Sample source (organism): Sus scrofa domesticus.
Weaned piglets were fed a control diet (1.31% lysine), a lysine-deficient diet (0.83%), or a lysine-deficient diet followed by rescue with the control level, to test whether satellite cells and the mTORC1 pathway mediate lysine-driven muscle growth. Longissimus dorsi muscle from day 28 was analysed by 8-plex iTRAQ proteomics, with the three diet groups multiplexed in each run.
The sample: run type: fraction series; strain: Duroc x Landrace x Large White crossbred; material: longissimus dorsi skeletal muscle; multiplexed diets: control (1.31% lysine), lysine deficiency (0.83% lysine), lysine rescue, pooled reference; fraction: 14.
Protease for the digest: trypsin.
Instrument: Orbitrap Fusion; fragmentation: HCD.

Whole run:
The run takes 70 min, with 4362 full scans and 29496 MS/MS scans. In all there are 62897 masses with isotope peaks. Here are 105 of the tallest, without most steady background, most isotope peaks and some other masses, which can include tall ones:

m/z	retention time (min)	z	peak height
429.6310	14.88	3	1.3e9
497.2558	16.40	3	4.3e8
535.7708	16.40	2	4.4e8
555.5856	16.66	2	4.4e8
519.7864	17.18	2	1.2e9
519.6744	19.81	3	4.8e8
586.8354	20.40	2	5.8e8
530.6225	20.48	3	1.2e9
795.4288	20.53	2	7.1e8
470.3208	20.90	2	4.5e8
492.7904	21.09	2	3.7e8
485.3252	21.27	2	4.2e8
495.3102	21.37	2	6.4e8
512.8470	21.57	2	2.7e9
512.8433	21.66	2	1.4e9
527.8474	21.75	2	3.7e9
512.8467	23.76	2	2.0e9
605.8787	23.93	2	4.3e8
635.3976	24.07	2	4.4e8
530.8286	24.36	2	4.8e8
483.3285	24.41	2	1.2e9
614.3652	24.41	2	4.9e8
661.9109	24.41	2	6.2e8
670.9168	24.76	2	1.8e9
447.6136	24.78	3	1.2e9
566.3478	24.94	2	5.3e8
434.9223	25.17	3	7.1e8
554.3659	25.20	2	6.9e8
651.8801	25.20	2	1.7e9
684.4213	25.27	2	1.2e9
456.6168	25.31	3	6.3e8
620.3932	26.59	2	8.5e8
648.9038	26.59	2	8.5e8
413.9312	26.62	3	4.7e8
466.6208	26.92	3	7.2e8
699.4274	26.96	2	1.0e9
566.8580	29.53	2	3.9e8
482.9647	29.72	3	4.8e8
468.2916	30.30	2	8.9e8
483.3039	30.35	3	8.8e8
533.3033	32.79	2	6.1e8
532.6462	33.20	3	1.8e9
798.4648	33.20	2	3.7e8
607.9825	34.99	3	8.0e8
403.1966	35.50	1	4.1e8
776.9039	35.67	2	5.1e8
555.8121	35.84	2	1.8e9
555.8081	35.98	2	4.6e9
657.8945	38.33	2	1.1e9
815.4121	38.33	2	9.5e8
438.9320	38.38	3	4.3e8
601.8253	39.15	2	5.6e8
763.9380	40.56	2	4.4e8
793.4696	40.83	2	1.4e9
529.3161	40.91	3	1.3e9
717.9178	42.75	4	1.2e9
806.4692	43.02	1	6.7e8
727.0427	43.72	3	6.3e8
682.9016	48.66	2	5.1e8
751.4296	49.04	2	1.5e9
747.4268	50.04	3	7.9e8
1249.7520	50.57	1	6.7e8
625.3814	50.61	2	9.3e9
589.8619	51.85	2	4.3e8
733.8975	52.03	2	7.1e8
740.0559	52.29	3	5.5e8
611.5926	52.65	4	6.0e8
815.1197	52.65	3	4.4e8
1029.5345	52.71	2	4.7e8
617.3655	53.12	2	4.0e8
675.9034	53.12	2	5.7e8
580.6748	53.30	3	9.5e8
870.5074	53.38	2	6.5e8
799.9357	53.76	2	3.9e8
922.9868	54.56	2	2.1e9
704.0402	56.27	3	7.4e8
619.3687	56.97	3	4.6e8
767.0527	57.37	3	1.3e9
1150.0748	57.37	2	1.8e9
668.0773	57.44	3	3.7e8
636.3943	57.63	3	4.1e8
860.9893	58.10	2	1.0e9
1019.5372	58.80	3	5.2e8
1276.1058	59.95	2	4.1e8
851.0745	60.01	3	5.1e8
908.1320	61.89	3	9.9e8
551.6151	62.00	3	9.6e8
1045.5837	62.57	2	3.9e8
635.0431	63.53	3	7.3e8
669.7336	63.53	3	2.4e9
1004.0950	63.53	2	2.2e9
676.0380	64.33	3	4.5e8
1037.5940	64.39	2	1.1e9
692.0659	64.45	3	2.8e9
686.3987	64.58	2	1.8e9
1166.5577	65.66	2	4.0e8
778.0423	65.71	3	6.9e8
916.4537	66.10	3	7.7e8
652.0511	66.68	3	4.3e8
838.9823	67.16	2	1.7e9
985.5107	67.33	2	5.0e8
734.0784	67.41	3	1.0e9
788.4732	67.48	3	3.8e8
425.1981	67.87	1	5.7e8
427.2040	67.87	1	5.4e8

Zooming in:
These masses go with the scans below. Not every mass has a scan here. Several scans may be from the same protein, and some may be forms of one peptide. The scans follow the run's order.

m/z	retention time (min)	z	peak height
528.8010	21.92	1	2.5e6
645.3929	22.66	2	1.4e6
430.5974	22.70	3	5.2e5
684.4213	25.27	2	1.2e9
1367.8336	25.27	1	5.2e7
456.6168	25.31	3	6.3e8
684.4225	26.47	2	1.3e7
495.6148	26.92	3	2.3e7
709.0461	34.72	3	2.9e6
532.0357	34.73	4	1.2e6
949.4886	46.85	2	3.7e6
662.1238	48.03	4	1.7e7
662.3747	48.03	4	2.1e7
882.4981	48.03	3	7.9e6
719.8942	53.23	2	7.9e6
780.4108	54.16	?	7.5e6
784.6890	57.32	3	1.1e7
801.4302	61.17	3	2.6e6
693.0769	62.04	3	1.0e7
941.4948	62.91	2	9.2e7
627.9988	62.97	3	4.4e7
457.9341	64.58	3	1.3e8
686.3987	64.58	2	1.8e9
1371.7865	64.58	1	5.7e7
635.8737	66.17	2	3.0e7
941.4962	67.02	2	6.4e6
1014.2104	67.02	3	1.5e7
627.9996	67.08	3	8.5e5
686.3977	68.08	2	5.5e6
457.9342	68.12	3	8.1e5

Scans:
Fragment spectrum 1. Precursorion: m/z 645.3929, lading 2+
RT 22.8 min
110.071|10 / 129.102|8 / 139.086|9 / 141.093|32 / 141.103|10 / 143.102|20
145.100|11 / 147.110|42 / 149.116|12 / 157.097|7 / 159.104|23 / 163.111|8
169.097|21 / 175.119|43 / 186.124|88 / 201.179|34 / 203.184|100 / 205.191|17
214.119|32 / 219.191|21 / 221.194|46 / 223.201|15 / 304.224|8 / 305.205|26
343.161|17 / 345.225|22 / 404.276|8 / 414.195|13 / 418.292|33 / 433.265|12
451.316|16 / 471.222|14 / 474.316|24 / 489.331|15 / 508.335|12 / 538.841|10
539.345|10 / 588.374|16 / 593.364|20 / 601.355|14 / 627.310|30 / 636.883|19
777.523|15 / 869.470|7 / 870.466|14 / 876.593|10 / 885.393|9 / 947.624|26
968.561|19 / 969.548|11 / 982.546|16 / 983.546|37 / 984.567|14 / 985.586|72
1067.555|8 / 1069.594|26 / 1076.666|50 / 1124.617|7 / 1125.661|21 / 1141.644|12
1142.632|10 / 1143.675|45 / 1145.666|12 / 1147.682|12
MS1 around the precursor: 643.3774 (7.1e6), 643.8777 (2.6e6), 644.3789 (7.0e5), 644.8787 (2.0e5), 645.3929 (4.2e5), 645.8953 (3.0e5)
Interpretation: NVEAVK[iTRAQ8plex]GLR
Match probability: 0.99
Peak assignments: 175.119 (y1), 186.124 (a2), 214.119 (b2), 343.161 (b3), 345.225 (y3), 414.195 (b4), 474.316 (y6++), 538.841 (y7++), 539.345 (y7++ 13C), 588.374 (y8++), 636.883 (precursor-NH3++), 777.523 (y4), 876.593 (y5), 947.624 (y6), 984.567 (b7-H2O), 1076.666 (y7)

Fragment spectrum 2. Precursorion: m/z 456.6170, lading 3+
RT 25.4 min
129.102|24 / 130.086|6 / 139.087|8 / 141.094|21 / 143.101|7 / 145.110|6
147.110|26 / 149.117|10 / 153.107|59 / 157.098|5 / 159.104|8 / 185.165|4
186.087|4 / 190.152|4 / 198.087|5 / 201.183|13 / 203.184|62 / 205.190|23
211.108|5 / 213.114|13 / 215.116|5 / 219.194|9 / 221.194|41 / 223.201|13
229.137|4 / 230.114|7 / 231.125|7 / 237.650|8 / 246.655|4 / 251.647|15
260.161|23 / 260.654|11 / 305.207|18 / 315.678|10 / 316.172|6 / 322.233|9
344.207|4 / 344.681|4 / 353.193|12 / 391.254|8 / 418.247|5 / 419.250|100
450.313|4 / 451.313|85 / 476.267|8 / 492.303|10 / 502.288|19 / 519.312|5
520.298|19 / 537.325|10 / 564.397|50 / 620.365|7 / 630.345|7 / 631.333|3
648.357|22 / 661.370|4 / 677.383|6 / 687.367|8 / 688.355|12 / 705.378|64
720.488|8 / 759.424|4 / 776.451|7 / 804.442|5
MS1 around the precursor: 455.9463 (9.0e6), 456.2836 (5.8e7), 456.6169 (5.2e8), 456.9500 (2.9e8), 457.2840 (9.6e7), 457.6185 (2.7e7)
Interpretation: [iTRAQ8plex]-NTQGVLK[iTRAQ8plex]
Match probability: 0.99
Peak assignments: 186.087 (internal QG), 305.207 (intact tag), 391.254 (a1), 419.250 (b1), 451.313 (y1), 492.303 (a2), 502.288 (b2-H2O), 520.298 (b2), 564.397 (y2), 620.365 (a3), 630.345 (b3-H2O), 631.333 (b3-NH3), 648.357 (b3), 677.383 (a4), 687.367 (b4-H2O), 688.355 (b4-NH3), 705.378 (b4), 720.488 (y4), 776.451 (a5), 804.442 (b5)

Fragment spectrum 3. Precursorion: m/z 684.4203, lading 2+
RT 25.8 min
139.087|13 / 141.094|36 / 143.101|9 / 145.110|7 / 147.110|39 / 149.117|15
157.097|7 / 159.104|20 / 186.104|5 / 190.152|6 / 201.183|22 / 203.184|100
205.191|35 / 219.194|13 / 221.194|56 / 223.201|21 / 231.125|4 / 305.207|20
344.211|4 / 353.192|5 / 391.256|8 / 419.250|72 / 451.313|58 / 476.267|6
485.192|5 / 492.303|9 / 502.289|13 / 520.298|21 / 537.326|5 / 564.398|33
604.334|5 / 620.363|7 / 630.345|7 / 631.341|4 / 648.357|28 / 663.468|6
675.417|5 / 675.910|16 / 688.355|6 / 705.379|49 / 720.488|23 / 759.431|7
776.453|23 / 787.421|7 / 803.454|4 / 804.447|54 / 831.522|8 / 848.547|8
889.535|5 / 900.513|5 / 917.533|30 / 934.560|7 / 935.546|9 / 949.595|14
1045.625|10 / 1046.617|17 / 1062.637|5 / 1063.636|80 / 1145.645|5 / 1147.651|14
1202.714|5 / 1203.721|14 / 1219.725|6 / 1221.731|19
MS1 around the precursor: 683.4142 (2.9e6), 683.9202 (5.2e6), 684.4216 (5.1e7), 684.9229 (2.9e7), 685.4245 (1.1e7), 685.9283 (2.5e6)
Same neutral mass as scan 2, in a different charge state and at about the same time. Shared peaks include that scan's b1, b2, b3, b4, b5, y1, y2 and y4.
Interpretation: [iTRAQ8plex]-NTQGVLK[iTRAQ8plex]
Match probability: 0.99
Peak assignments: 157.097 (internal GV), 391.256 (a1), 419.250 (b1), 451.313 (y1), 492.303 (a2), 502.289 (b2-H2O), 520.298 (b2), 564.398 (y2), 620.363 (a3), 630.345 (b3-H2O), 648.357 (b3), 663.468 (y3), 675.417 (precursor-H2O++), 675.910 (precursor-NH3++), 688.355 (b4-NH3), 705.379 (b4), 720.488 (y4), 776.453 (a5), 787.421 (b5-NH3), 804.447 (b5), 831.522 (y5-NH3), 848.547 (y5), 889.535 (a6), 900.513 (b6-NH3), 917.533 (b6), 949.595 (y6)

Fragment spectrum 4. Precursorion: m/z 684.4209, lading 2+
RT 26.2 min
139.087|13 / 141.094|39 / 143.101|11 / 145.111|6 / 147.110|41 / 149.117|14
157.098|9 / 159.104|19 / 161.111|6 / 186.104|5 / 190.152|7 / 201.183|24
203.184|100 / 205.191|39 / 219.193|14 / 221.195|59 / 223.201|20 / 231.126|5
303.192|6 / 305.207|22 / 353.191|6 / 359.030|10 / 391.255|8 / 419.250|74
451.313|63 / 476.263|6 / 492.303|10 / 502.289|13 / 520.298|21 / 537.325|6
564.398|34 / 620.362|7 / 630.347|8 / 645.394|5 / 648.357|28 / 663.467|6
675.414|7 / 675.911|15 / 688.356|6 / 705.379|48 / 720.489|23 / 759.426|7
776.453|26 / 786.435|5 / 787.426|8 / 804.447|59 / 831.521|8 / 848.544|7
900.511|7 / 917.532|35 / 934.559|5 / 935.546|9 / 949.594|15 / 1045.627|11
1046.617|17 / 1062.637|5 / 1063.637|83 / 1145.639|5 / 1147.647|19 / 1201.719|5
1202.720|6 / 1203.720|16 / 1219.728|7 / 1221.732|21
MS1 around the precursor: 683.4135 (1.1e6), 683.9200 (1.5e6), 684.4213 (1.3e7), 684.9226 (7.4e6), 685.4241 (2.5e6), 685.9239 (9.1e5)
Same precursor as scan 3 and at about the same time. Recurring here: scan 3's b5, b6, y1, y2, y3, y4, y5 and y6.
Interpretation: [iTRAQ8plex]-NTQGVLK[iTRAQ8plex]
Match probability: 0.99
Peak assignments: 157.098 (internal GV), 391.255 (a1), 419.250 (b1), 451.313 (y1), 492.303 (a2), 502.289 (b2-H2O), 520.298 (b2), 564.398 (y2), 620.362 (a3), 630.347 (b3-H2O), 648.357 (b3), 663.467 (y3), 675.414 (precursor-H2O++), 675.911 (precursor-NH3++), 688.356 (b4-NH3), 705.379 (b4), 720.489 (y4), 776.453 (a5), 786.435 (b5-H2O), 787.426 (b5-NH3), 804.447 (b5), 831.521 (y5-NH3), 848.544 (y5), 900.511 (b6-NH3), 917.532 (b6), 949.594 (y6)

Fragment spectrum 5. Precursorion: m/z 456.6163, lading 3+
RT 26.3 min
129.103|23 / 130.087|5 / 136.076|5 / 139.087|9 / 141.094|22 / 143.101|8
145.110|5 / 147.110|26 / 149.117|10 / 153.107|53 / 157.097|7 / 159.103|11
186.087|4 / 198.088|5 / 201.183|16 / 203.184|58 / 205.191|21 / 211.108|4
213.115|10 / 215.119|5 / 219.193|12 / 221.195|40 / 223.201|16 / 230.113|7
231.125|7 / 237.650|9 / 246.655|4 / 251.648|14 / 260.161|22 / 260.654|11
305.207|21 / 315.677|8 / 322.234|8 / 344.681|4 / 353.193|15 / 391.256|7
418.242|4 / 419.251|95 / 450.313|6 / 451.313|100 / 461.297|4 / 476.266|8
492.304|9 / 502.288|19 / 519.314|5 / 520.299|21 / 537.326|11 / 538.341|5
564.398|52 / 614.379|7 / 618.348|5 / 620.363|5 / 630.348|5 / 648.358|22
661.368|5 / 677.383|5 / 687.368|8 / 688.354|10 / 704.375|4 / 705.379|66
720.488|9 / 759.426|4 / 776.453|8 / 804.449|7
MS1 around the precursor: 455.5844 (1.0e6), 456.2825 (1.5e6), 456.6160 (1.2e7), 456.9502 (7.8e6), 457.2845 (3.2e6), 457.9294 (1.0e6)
The same neutral mass as scan 4, at another charge and at about the same time. Recurring here: scan 4's b1, b2, b3, b4, b5, y1, y2 and y4.
Interpretation: [iTRAQ8plex]-NTQGVLK[iTRAQ8plex]
Match probability: 0.99
Peak assignments: 129.103 (internal GV-CO), 157.097 (internal GV), 186.087 (internal QG), 230.113 (internal TQ), 391.256 (a1), 419.251 (b1), 451.313 (y1), 492.304 (a2), 502.288 (b2-H2O), 520.299 (b2), 564.398 (y2), 620.363 (a3), 630.348 (b3-H2O), 648.358 (b3), 677.383 (a4), 687.368 (b4-H2O), 688.354 (b4-NH3), 705.379 (b4), 720.488 (y4), 776.453 (a5), 804.449 (b5)

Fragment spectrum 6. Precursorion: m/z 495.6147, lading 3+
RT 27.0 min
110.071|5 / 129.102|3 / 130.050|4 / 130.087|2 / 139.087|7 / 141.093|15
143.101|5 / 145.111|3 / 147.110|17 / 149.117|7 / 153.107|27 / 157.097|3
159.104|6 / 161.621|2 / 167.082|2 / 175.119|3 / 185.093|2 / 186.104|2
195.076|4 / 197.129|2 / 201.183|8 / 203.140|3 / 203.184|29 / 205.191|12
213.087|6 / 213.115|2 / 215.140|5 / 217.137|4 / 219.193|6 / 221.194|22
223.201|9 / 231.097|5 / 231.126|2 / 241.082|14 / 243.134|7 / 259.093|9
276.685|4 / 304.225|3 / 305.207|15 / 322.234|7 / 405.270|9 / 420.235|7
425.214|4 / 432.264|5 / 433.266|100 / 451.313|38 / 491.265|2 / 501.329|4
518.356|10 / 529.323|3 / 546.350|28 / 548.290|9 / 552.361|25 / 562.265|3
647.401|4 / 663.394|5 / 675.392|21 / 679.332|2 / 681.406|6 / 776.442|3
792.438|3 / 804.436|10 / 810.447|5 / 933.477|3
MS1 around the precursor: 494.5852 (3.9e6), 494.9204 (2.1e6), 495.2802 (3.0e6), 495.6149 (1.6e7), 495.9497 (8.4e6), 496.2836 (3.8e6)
Interpretation: [iTRAQ8plex]-QLEEETK[iTRAQ8plex]
Match probability: 0.99
Peak assignments: 213.087 (internal ET-H2O), 215.140 (internal LE-CO), 231.097 (internal ET), 241.082 (internal EE-H2O), 243.134 (internal LE), 259.093 (internal EE), 276.685 (y2++), 405.270 (a1), 433.266 (b1), 451.313 (y1), 518.356 (a2), 529.323 (b2-NH3), 546.350 (b2), 552.361 (y2), 647.401 (a3), 663.394 (y3-H2O), 675.392 (b3), 681.406 (y3), 776.442 (a4), 792.438 (y4-H2O), 804.436 (b4), 810.447 (y4), 933.477 (b5)

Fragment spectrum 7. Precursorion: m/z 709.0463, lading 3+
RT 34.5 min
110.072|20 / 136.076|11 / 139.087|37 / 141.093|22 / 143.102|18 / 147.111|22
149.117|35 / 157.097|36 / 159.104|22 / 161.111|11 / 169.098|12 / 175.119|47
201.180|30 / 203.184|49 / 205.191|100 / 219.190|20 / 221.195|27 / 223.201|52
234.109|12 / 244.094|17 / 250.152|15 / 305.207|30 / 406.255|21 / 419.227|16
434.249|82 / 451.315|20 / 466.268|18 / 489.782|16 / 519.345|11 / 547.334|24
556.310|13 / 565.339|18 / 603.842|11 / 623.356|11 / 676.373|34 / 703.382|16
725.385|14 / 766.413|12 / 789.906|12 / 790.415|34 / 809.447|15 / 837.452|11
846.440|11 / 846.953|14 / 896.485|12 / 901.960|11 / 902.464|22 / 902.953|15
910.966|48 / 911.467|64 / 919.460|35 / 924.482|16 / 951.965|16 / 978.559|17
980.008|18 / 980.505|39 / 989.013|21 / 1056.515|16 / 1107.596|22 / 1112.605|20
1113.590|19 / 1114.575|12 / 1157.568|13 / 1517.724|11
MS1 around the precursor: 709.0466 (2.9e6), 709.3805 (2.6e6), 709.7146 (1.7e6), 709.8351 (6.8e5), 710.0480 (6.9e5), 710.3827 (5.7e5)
Interpretation: [iTRAQ8plex]-ELENEVENEQK[iTRAQ8plex]R
Match probability: 0.99
Peak assignments: 175.119 (y1), 406.255 (a1), 434.249 (b1), 489.782 (y5++), 519.345 (a2), 547.334 (b2), 603.842 (y7++), 676.373 (b3), 703.382 (precursor-NH3+++), 725.385 (y9++), 789.906 (y10++), 790.415 (b4), 837.452 (y11-H2O++), 846.440 (y11++), 919.460 (b5), 978.559 (y5), 1107.596 (y6)

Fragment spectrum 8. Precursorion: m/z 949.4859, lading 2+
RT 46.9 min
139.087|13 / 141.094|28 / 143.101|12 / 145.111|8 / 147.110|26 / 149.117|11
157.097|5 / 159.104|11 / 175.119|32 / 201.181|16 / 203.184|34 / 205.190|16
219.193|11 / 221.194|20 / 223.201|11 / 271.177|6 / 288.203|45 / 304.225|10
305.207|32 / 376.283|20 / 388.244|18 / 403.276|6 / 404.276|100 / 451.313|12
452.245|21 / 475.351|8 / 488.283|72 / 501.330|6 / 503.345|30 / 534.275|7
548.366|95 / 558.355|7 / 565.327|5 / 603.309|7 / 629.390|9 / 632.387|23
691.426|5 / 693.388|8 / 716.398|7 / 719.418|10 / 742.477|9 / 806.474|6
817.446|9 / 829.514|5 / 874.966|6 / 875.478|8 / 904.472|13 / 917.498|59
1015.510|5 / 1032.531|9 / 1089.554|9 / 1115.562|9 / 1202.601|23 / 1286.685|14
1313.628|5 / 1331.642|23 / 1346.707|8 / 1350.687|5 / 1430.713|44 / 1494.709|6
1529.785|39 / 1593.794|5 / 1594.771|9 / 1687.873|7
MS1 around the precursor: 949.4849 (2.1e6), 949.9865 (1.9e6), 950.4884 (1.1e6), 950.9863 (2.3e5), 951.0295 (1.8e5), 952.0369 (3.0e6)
Interpretation: [iTRAQ8plex]-VVESM[Oxidation]QSTLDAEIR
Match probability: 0.99
Peak assignments: 175.119 (y1), 271.177 (y2-NH3), 288.203 (y2), 376.283 (a1), 404.276 (b1), 475.351 (a2), 488.283 (y4), 503.345 (b2), 603.309 (y5), 632.387 (b3), 691.426 (a4), 716.398 (y6), 719.418 (b4), 817.446 (y7), 904.472 (y8), 917.498 (precursor-CH4SO++), 1015.510 (y9-NH3), 1032.531 (y9), 1115.562 (y10-CH4SO), 1202.601 (y11-CH4SO), 1331.642 (y12-CH4SO), 1346.707 (b10-CH4SO), 1430.713 (y13-CH4SO), 1494.709 (y13)

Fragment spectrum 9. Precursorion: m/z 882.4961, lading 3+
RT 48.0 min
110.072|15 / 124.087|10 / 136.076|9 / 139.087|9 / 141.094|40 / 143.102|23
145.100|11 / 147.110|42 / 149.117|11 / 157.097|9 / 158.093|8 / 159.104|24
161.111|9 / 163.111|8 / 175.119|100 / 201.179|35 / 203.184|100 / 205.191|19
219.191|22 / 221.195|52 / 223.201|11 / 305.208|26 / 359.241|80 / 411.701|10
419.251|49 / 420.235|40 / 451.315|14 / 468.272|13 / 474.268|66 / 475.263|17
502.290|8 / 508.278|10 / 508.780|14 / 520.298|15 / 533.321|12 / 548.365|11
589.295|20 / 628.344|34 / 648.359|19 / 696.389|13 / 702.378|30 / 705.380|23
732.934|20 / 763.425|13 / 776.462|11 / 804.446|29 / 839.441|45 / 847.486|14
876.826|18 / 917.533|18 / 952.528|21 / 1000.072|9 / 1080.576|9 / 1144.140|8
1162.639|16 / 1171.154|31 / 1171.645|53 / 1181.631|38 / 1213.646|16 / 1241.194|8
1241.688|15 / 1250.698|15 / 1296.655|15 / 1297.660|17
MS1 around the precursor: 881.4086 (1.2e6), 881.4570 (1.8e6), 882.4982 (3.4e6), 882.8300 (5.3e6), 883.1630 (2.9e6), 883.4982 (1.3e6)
Against scan 2, this peptide measures about 1277.64 Da heavier. Recurring here: that scan's b1, b2, b3, b4 and b5.
Interpretation: [iTRAQ8plex]-NTQGVLK[iTRAQ8plex]DTQLHLDDAIR
Match probability: 0.99
Peak assignments: 110.072 (imm H), 157.097 (internal GV), 158.093 (y1-NH3), 175.119 (y1), 359.241 (y3), 411.701 (y7-NH3++), 419.251 (b1), 474.268 (y4), 502.290 (b2-H2O), 520.298 (b2), 589.295 (y5), 648.359 (b3), 702.378 (y6), 705.380 (b4), 732.934 (b8++), 776.462 (a5), 804.446 (b5), 839.441 (y7), 847.486 (b10++), 876.826 (precursor-NH3+++), 917.533 (b6), 952.528 (y8), 1080.576 (y9), 1144.140 (b15++), 1171.154 (b16-NH3++), 1181.631 (y10), 1296.655 (y11), 1297.660 (y11 13C)

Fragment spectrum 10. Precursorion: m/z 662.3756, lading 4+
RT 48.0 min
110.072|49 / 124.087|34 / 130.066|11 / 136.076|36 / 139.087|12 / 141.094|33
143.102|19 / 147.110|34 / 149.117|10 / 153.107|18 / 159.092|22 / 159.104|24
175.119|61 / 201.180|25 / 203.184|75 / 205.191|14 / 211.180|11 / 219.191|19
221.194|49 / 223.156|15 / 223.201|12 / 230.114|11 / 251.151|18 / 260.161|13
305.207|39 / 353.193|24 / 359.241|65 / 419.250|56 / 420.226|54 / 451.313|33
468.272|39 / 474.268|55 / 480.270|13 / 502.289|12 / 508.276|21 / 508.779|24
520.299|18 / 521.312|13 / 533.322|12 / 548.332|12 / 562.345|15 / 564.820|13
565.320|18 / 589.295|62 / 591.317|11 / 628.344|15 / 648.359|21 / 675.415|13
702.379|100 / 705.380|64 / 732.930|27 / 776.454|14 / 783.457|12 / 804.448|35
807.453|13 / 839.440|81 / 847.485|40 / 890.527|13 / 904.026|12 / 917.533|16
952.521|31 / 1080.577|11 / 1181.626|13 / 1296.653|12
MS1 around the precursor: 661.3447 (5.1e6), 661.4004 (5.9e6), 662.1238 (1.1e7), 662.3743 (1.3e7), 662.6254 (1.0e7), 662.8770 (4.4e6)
Interpretation: [iTRAQ8plex]-NTQGVLK[iTRAQ8plex]DTQLHLDDAIR with an M+1 precursor
Match probability: 0.99
Peak assignments: 110.072 (imm H), 175.119 (y1), 223.156 (internal LH-CO), 230.114 (internal TQ), 251.151 (internal LH), 359.241 (y3), 419.250 (b1), 420.226 (y7++), 474.268 (y4), 502.289 (b2-H2O), 520.299 (b2), 548.332 (internal K[iTRAQ8plex]D), 589.295 (y5), 591.317 (y10++), 648.359 (b3), 675.415 (b7++), 702.379 (y6), 705.380 (b4), 732.930 (b8++), 776.454 (a5), 783.457 (b9++), 804.448 (b5), 839.440 (y7), 847.485 (b10++), 904.026 (b11++), 917.533 (b6), 952.521 (y8), 1080.577 (y9), 1181.626 (y10), 1296.653 (y11)

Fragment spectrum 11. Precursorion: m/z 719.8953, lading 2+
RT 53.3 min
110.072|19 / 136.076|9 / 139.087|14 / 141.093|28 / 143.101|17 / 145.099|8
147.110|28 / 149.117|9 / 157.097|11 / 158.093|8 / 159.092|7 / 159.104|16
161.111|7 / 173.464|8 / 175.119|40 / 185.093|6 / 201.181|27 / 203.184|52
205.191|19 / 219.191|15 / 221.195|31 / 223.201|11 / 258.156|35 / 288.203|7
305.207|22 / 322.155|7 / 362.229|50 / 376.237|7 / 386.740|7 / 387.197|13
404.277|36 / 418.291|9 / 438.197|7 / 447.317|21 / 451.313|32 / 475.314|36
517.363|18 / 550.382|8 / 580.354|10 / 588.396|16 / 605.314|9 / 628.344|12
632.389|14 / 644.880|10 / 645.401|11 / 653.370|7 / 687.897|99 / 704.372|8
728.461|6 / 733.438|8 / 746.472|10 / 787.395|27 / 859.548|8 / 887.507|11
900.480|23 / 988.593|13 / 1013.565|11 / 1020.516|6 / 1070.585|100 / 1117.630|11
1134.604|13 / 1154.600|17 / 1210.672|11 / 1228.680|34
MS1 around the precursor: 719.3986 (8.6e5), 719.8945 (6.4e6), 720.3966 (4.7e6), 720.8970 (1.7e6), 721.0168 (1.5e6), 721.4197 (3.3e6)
Interpretation: [iTRAQ8plex]-GLLGTLEEM[Oxidation]R
Match probability: 0.99
Peak assignments: 158.093 (y1-NH3), 175.119 (y1), 258.156 (y2-CH4SO), 322.155 (y2), 362.229 (b1), 387.197 (y3-CH4SO), 447.317 (a2), 475.314 (b2), 588.396 (b3), 687.897 (precursor-CH4SO++), 728.461 (b5-H2O), 746.472 (b5), 859.548 (b6), 988.593 (b7), 1117.630 (b8)

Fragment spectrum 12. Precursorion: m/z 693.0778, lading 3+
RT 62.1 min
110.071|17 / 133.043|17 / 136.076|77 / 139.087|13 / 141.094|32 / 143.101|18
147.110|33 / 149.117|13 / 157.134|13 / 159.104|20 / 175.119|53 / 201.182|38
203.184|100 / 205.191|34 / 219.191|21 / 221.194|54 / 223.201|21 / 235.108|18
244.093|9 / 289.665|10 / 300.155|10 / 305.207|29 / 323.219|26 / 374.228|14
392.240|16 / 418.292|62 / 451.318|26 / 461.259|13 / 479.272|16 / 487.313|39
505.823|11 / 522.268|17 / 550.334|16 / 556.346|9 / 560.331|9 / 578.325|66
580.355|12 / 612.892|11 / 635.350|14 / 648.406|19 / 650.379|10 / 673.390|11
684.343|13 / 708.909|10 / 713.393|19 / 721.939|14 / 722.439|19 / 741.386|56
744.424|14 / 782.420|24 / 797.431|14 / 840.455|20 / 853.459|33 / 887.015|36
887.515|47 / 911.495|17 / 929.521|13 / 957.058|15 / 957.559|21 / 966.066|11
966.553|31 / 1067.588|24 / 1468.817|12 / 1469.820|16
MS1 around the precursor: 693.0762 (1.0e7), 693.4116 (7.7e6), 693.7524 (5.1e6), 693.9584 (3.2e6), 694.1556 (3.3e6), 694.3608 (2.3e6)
Interpretation: [iTRAQ8plex]-SSVK[iTRAQ8plex]TLAFLFAER
Match probability: 0.99
Peak assignments: 175.119 (y1), 392.240 (b1), 461.259 (b2-H2O), 479.272 (b2), 505.823 (b4++), 522.268 (y4), 556.346 (b5++), 560.331 (b3-H2O), 612.892 (b6++), 635.350 (y5), 648.406 (b7++), 721.939 (b8++), 722.439 (b8++ 13C), 782.420 (y6), 853.459 (y7), 966.553 (y8), 1067.588 (y9)

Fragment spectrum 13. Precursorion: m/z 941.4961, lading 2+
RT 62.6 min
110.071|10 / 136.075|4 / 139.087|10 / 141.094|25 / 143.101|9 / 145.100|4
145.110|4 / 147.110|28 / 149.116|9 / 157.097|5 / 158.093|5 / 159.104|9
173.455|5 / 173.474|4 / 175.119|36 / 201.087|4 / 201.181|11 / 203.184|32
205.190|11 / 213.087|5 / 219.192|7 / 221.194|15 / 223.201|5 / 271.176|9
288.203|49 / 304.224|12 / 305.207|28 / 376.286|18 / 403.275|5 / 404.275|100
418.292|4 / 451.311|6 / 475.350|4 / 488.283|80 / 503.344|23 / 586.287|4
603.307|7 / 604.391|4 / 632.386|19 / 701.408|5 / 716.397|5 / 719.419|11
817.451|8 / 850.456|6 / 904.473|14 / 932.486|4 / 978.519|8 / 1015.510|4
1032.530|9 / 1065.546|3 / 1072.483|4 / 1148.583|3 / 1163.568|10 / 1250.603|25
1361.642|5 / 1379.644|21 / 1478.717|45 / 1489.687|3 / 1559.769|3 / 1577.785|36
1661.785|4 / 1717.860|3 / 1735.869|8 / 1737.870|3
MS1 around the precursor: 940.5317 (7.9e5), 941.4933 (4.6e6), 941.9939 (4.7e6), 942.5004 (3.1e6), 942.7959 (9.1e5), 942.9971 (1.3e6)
Relative to scan 8, this peptide measures about 15.98 Da lighter. Shared peaks include that scan's y1, y2, y4, y5, y6, y7, y8 and y9. Moved by the same mass: that scan's y13 to 1478.717.
Interpretation: [iTRAQ8plex]-VVESMQSTLDAEIR
Match probability: 0.99
Peak assignments: 158.093 (y1-NH3), 175.119 (y1), 201.087 (internal AE), 271.176 (y2-NH3), 288.203 (y2), 376.286 (a1), 404.275 (b1), 475.350 (a2), 488.283 (y4), 503.344 (b2), 586.287 (y5-NH3), 603.307 (y5), 604.391 (a3), 632.386 (b3), 701.408 (b4-H2O), 716.397 (y6), 719.419 (b4), 817.451 (y7), 850.456 (b5), 904.473 (y8), 932.486 (precursor-H2O++), 978.519 (b6), 1015.510 (y9-NH3), 1032.530 (y9), 1065.546 (b7), 1148.583 (b8-H2O), 1163.568 (y10), 1250.603 (y11), 1361.642 (y12-H2O), 1379.644 (y12), 1478.717 (y13), 1577.785 (b12-NH3)

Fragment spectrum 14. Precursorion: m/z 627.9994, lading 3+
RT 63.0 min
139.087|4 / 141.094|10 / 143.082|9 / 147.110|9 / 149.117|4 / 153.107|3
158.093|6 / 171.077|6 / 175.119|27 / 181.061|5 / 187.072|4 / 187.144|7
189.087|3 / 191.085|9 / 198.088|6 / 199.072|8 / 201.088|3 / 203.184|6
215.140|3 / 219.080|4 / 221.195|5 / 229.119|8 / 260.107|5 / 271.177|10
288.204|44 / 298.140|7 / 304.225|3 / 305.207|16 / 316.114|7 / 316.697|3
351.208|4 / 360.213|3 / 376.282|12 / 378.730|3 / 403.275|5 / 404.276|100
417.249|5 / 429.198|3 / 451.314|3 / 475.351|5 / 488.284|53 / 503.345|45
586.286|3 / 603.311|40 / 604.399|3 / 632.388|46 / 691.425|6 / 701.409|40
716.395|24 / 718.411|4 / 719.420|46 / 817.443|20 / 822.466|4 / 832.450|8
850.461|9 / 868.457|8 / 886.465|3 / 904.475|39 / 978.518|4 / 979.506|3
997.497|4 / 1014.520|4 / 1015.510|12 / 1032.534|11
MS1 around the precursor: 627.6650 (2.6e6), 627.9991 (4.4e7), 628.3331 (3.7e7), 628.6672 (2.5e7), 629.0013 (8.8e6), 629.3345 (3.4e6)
Same neutral mass as scan 13, in a different charge state and at about the same time. The peaks in common include that scan's y1, y2, y4, y5, y6, y7, y8 and y9.
Interpretation: [iTRAQ8plex]-VVESMQSTLDAEIR
Match probability: 0.99
Peak assignments: 158.093 (y1-NH3), 171.077 (internal ST-H2O), 175.119 (y1), 187.072 (internal DA), 187.144 (internal TL-CO), 189.087 (internal ST), 191.085 (internal SM-CO), 201.088 (internal AE), 215.140 (internal TL), 219.080 (internal SM), 229.119 (internal VE), 260.107 (internal MQ), 271.177 (y2-NH3), 288.204 (y2), 316.114 (internal DAE), 417.249 (y3), 429.198 (internal LDAE), 475.351 (a2), 488.284 (y4), 503.345 (b2), 586.286 (y5-NH3), 603.311 (y5), 604.399 (a3), 632.388 (b3), 701.409 (b4-H2O), 716.395 (y6), 719.420 (b4), 817.443 (y7), 822.466 (a5), 832.450 (b5-H2O), 850.461 (b5), 886.465 (y8-H2O), 904.475 (y8), 978.518 (b6), 1014.520 (y9-H2O), 1015.510 (y9-NH3), 1032.534 (y9)

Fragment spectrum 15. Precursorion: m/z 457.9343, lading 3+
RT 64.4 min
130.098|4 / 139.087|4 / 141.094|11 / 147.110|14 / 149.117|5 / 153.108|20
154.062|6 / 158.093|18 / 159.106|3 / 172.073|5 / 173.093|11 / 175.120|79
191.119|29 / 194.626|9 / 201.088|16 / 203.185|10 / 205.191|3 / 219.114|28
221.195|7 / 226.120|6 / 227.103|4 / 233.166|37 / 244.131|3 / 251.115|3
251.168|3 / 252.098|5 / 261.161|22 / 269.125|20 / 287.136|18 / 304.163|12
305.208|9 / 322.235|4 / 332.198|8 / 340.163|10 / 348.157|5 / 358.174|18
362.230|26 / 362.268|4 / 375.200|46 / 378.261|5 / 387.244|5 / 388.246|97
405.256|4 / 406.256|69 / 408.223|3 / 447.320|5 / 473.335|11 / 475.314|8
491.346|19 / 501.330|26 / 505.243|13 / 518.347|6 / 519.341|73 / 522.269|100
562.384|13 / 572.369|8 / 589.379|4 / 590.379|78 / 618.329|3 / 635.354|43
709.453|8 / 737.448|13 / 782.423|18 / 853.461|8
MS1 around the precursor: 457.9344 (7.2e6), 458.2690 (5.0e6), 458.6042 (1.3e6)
Compared with scan 12, the neutral mass is about 705.43 Da lighter. Shared peaks include scan 12's y1, y4, y5, y6 and y7.
Interpretation: [iTRAQ8plex]-TLAFLFAER
Match probability: 0.99
Peak assignments: 158.093 (y1-NH3), 173.093 (internal AE-CO), 175.120 (y1), 191.119 (internal AF-CO), 201.088 (internal AE), 219.114 (internal AF), 233.166 (internal FL-CO), 261.161 (internal FL), 287.136 (y2-NH3), 304.163 (y2), 332.198 (internal LAF), 348.157 (internal FAE), 358.174 (y3-NH3), 375.200 (y3), 505.243 (y4-NH3), 519.341 (b2), 522.269 (y4), 562.384 (a3), 572.369 (b3-H2O), 590.379 (b3), 618.329 (y5-NH3), 635.354 (y5), 709.453 (a4), 737.448 (b4), 782.423 (y6), 853.461 (y7)

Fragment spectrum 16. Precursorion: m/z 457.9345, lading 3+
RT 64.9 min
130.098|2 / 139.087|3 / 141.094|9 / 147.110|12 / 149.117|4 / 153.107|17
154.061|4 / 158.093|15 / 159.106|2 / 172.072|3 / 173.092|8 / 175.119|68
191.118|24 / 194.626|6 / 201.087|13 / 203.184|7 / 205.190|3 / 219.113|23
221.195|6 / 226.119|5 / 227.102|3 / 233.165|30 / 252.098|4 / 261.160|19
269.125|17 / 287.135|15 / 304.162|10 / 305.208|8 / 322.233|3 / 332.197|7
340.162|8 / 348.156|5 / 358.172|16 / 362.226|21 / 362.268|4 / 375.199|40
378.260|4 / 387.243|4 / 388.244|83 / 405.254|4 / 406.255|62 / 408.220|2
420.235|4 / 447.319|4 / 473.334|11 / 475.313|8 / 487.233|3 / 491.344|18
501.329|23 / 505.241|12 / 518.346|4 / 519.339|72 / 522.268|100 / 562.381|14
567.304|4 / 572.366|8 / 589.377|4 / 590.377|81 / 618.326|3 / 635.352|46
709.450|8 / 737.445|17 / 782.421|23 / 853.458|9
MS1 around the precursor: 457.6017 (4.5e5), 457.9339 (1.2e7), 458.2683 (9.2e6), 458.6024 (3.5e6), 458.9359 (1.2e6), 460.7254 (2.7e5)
Same precursor as scan 15 and at about the same time. Shared peaks include scan 15's b4, y1, y2, y3, y4, y5, y6 and y7.
Interpretation: [iTRAQ8plex]-TLAFLFAER
Match probability: 0.99
Peak assignments: 158.093 (y1-NH3), 173.092 (internal AE-CO), 175.119 (y1), 191.118 (internal AF-CO), 201.087 (internal AE), 219.113 (internal AF), 233.165 (internal FL-CO), 261.160 (internal FL), 287.135 (y2-NH3), 304.162 (y2), 332.197 (internal LAF), 348.156 (internal FAE), 358.172 (y3-NH3), 375.199 (y3), 505.241 (y4-NH3), 519.339 (b2), 522.268 (y4), 562.381 (a3), 572.366 (b3-H2O), 590.377 (b3), 618.326 (y5-NH3), 635.352 (y5), 737.445 (b4), 782.421 (y6), 853.458 (y7)

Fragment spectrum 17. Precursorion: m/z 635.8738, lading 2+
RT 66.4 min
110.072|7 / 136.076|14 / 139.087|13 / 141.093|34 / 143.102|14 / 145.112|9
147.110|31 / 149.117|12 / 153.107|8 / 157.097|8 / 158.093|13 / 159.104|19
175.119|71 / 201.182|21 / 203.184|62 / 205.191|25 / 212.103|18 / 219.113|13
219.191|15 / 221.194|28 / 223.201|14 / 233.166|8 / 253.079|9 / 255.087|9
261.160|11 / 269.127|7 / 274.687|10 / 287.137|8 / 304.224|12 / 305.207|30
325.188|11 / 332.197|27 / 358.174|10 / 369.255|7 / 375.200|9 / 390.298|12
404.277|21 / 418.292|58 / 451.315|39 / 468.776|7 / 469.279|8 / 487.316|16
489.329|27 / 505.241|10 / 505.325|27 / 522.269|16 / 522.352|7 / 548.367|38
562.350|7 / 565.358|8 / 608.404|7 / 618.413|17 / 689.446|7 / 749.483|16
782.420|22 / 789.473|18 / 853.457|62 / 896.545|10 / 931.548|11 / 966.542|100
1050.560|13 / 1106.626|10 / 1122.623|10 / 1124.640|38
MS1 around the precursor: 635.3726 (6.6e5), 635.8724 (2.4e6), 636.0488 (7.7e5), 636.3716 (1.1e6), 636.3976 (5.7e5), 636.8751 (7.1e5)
Against scan 15, the neutral mass is about 101.05 Da lighter. Shared peaks include that scan's y1, y3, y4, y6 and y7. Moved by the same mass: scan 15's b2 to 418.292 (b1 here), b3 to 489.329 (b2 here).
Interpretation: [iTRAQ8plex]-LAFLFAER
Match probability: 0.95
Peak assignments: 158.093 (y1-NH3), 175.119 (y1), 287.137 (y2-NH3), 332.197 (internal AFL), 358.174 (y3-NH3), 375.200 (y3), 390.298 (a1), 418.292 (b1), 489.329 (b2), 505.241 (y4-NH3), 522.269 (y4), 608.404 (a3), 749.483 (b4), 782.420 (y6), 853.457 (y7), 896.545 (b5)

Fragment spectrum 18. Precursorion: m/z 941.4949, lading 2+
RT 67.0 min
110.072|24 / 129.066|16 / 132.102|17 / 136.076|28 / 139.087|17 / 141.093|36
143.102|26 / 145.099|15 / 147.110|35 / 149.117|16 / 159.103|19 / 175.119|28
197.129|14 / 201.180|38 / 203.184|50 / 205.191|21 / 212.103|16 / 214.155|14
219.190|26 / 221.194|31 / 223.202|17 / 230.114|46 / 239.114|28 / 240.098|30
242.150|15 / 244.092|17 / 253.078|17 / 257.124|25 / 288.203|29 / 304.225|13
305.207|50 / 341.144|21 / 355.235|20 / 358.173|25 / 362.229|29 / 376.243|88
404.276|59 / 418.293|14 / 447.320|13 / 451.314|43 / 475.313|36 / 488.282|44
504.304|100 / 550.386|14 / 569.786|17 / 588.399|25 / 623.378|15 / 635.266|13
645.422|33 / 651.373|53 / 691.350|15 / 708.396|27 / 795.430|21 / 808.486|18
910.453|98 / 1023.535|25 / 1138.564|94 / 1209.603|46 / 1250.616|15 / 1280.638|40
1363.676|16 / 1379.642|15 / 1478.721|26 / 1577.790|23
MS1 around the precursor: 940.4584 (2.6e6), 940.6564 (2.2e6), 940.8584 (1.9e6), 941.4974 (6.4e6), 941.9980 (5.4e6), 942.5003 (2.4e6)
Same neutral mass as scan 14, at another charge, but 4 min later. Shared peaks include that scan's y1, y2 and y4.
Interpretation: [iTRAQ8plex]-VVESMQSTLDAEIR
Match probability: 0.90
Peak assignments: 175.119 (y1), 288.203 (y2), 404.276 (b1), 488.282 (y4), 1250.616 (y11), 1379.642 (y12), 1478.721 (y13), 1577.790 (b12-NH3)

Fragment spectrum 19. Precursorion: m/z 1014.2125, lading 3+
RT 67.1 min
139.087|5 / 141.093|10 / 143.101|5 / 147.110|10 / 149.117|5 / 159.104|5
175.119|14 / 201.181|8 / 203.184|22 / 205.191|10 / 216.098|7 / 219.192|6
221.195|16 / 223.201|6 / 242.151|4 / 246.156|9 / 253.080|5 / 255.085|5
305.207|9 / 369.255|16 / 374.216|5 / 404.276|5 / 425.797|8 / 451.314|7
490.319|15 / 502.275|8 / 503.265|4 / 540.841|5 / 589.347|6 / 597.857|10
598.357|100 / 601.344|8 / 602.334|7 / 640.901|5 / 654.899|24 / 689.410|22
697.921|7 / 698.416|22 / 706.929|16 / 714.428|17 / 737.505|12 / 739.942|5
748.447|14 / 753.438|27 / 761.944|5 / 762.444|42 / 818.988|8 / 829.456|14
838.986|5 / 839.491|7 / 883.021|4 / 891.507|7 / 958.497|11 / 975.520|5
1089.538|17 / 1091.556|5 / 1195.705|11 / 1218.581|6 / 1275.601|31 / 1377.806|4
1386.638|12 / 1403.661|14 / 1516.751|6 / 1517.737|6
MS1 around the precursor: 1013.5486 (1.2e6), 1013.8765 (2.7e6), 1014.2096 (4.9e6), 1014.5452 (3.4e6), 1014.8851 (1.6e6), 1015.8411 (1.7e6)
Interpretation: [iTRAQ8plex]-K[iTRAQ8plex]LETDISQIQGEMEDIVQEAR
Match probability: 0.90
Peak assignments: 175.119 (y1), 216.098 (internal SQ), 242.151 (internal QI), 246.156 (y2), 369.255 (b1++), 425.797 (b2++), 490.319 (b3++), 503.265 (y4), 540.841 (b4++), 589.347 (b5-H2O++), 598.357 (b5++), 602.334 (y5), 654.899 (b6++), 689.410 (b7-H2O++), 698.416 (b7++), 737.505 (b1), 753.438 (b8-H2O++), 762.444 (b8++), 818.988 (b9++), 883.021 (b10++), 1195.705 (b5), 1377.806 (b7-H2O), 1386.638 (y12-H2O), 1517.737 (y13)

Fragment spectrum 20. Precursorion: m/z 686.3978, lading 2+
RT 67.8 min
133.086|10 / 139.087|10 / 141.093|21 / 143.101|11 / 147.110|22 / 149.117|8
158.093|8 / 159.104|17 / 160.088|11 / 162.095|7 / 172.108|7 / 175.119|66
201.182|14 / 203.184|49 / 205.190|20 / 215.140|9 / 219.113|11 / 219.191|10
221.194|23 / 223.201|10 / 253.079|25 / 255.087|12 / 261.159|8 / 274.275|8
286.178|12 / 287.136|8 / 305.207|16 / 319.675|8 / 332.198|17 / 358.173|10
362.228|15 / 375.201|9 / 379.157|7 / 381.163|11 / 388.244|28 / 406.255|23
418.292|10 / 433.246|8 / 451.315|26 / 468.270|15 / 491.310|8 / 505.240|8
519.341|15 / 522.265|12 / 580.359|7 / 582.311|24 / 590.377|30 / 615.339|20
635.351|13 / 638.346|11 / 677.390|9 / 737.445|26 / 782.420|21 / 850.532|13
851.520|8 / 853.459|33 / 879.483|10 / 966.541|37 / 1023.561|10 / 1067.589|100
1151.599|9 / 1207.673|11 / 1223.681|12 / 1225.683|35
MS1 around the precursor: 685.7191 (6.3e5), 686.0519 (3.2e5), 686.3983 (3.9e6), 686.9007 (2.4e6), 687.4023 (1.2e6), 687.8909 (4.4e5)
Same neutral mass as scan 15, in a different charge state, but 3 min later. Shared peaks include scan 15's b3, b4, y1, y3, y4, y5, y6 and y7.
Interpretation: [iTRAQ8plex]-TLAFLFAER
Match probability: 0.99
Peak assignments: 158.093 (y1-NH3), 175.119 (y1), 287.136 (y2-NH3), 332.198 (internal LAF), 358.173 (y3-NH3), 375.201 (y3), 406.255 (b1), 505.240 (y4-NH3), 519.341 (b2), 522.265 (y4), 590.377 (b3), 635.351 (y5), 677.390 (precursor-H2O++), 737.445 (b4), 782.420 (y6), 850.532 (b5), 853.459 (y7), 966.541 (y8)

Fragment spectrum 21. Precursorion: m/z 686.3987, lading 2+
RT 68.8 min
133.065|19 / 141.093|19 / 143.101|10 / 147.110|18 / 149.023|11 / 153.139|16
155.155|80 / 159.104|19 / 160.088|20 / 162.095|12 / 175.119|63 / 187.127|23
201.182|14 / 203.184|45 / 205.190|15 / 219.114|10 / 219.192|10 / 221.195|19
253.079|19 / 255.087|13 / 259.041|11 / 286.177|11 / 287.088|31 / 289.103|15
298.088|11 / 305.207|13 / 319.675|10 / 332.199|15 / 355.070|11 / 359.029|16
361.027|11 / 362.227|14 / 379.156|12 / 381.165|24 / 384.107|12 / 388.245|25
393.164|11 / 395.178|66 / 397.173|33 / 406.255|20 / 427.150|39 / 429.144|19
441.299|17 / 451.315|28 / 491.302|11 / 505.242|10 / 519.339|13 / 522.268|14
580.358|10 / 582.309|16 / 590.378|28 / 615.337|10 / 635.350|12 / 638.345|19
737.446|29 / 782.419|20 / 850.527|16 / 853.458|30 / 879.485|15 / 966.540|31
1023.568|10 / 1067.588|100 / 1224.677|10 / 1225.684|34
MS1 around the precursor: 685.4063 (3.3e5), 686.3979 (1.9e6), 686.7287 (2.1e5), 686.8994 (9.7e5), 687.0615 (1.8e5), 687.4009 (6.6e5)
The same neutral mass as scan 16, at another charge, but 4 min later. The peaks in common include that scan's b2, b3, b4, y1, y4, y5, y6 and y7.
Interpretation: [iTRAQ8plex]-TLAFLFAER
Match probability: 0.99
Peak assignments: 175.119 (y1), 332.199 (internal LAF), 406.255 (b1), 505.242 (y4-NH3), 519.339 (b2), 522.268 (y4), 590.378 (b3), 635.350 (y5), 737.446 (b4), 782.419 (y6), 850.527 (b5), 853.458 (y7), 966.540 (y8)

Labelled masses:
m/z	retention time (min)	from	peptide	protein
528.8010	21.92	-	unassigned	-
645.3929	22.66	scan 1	NVEAVK[iTRAQ8plex]GLR	MYH4
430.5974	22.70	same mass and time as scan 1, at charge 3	NVEAVK[iTRAQ8plex]GLR	MYH4
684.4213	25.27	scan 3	[iTRAQ8plex]-NTQGVLK[iTRAQ8plex]	MYH4
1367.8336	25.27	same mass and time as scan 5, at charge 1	[iTRAQ8plex]-NTQGVLK[iTRAQ8plex]	MYH4
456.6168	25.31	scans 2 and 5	[iTRAQ8plex]-NTQGVLK[iTRAQ8plex]	MYH4
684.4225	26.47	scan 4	[iTRAQ8plex]-NTQGVLK[iTRAQ8plex]	MYH4
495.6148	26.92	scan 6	[iTRAQ8plex]-QLEEETK[iTRAQ8plex]	MYH4
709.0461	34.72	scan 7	[iTRAQ8plex]-ELENEVENEQK[iTRAQ8plex]R	MYH4
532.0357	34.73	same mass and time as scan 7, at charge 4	[iTRAQ8plex]-ELENEVENEQK[iTRAQ8plex]R	MYH4
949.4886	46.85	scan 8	[iTRAQ8plex]-VVESM[Oxidation]QSTLDAEIR	MYH4
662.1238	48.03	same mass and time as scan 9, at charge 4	[iTRAQ8plex]-NTQGVLK[iTRAQ8plex]DTQLHLDDAIR	MYH4
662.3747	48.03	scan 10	[iTRAQ8plex]-NTQGVLK[iTRAQ8plex]DTQLHLDDAIR with an M+1 precursor	MYH4
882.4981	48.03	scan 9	[iTRAQ8plex]-NTQGVLK[iTRAQ8plex]DTQLHLDDAIR	MYH4
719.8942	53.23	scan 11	[iTRAQ8plex]-GLLGTLEEM[Oxidation]R	MYH4
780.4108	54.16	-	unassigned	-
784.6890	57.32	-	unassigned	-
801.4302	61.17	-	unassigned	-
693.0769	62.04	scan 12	[iTRAQ8plex]-SSVK[iTRAQ8plex]TLAFLFAER	MYH4
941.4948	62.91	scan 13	[iTRAQ8plex]-VVESMQSTLDAEIR	MYH4
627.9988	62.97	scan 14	[iTRAQ8plex]-VVESMQSTLDAEIR	MYH4
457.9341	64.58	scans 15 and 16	[iTRAQ8plex]-TLAFLFAER	MYH4
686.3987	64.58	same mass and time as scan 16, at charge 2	[iTRAQ8plex]-TLAFLFAER	MYH4
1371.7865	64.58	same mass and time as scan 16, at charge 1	[iTRAQ8plex]-TLAFLFAER	MYH4
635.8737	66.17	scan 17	[iTRAQ8plex]-LAFLFAER	MYH4
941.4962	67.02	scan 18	[iTRAQ8plex]-VVESMQSTLDAEIR	MYH4
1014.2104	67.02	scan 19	[iTRAQ8plex]-K[iTRAQ8plex]LETDISQIQGEMEDIVQEAR	MYH4
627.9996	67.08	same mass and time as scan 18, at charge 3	[iTRAQ8plex]-VVESMQSTLDAEIR	MYH4
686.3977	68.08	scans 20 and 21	[iTRAQ8plex]-TLAFLFAER	MYH4
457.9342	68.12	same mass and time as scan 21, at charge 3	[iTRAQ8plex]-TLAFLFAER	MYH4

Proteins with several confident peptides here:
- Scans 1, 2, 3, 4, 5, 6, 7, 8, 9, 10, 11, 12, 13, 14, 15, 16, 17, 18, 19, 20 and 21: 11 peptides of Myosin-4 (MYH4, Q9TV62). These scans cover residues 615-627, 770-779, 1320-1326, 1595-1608, 1647-1664, 1731-1751 and 1823-1843 of its 1937 residues.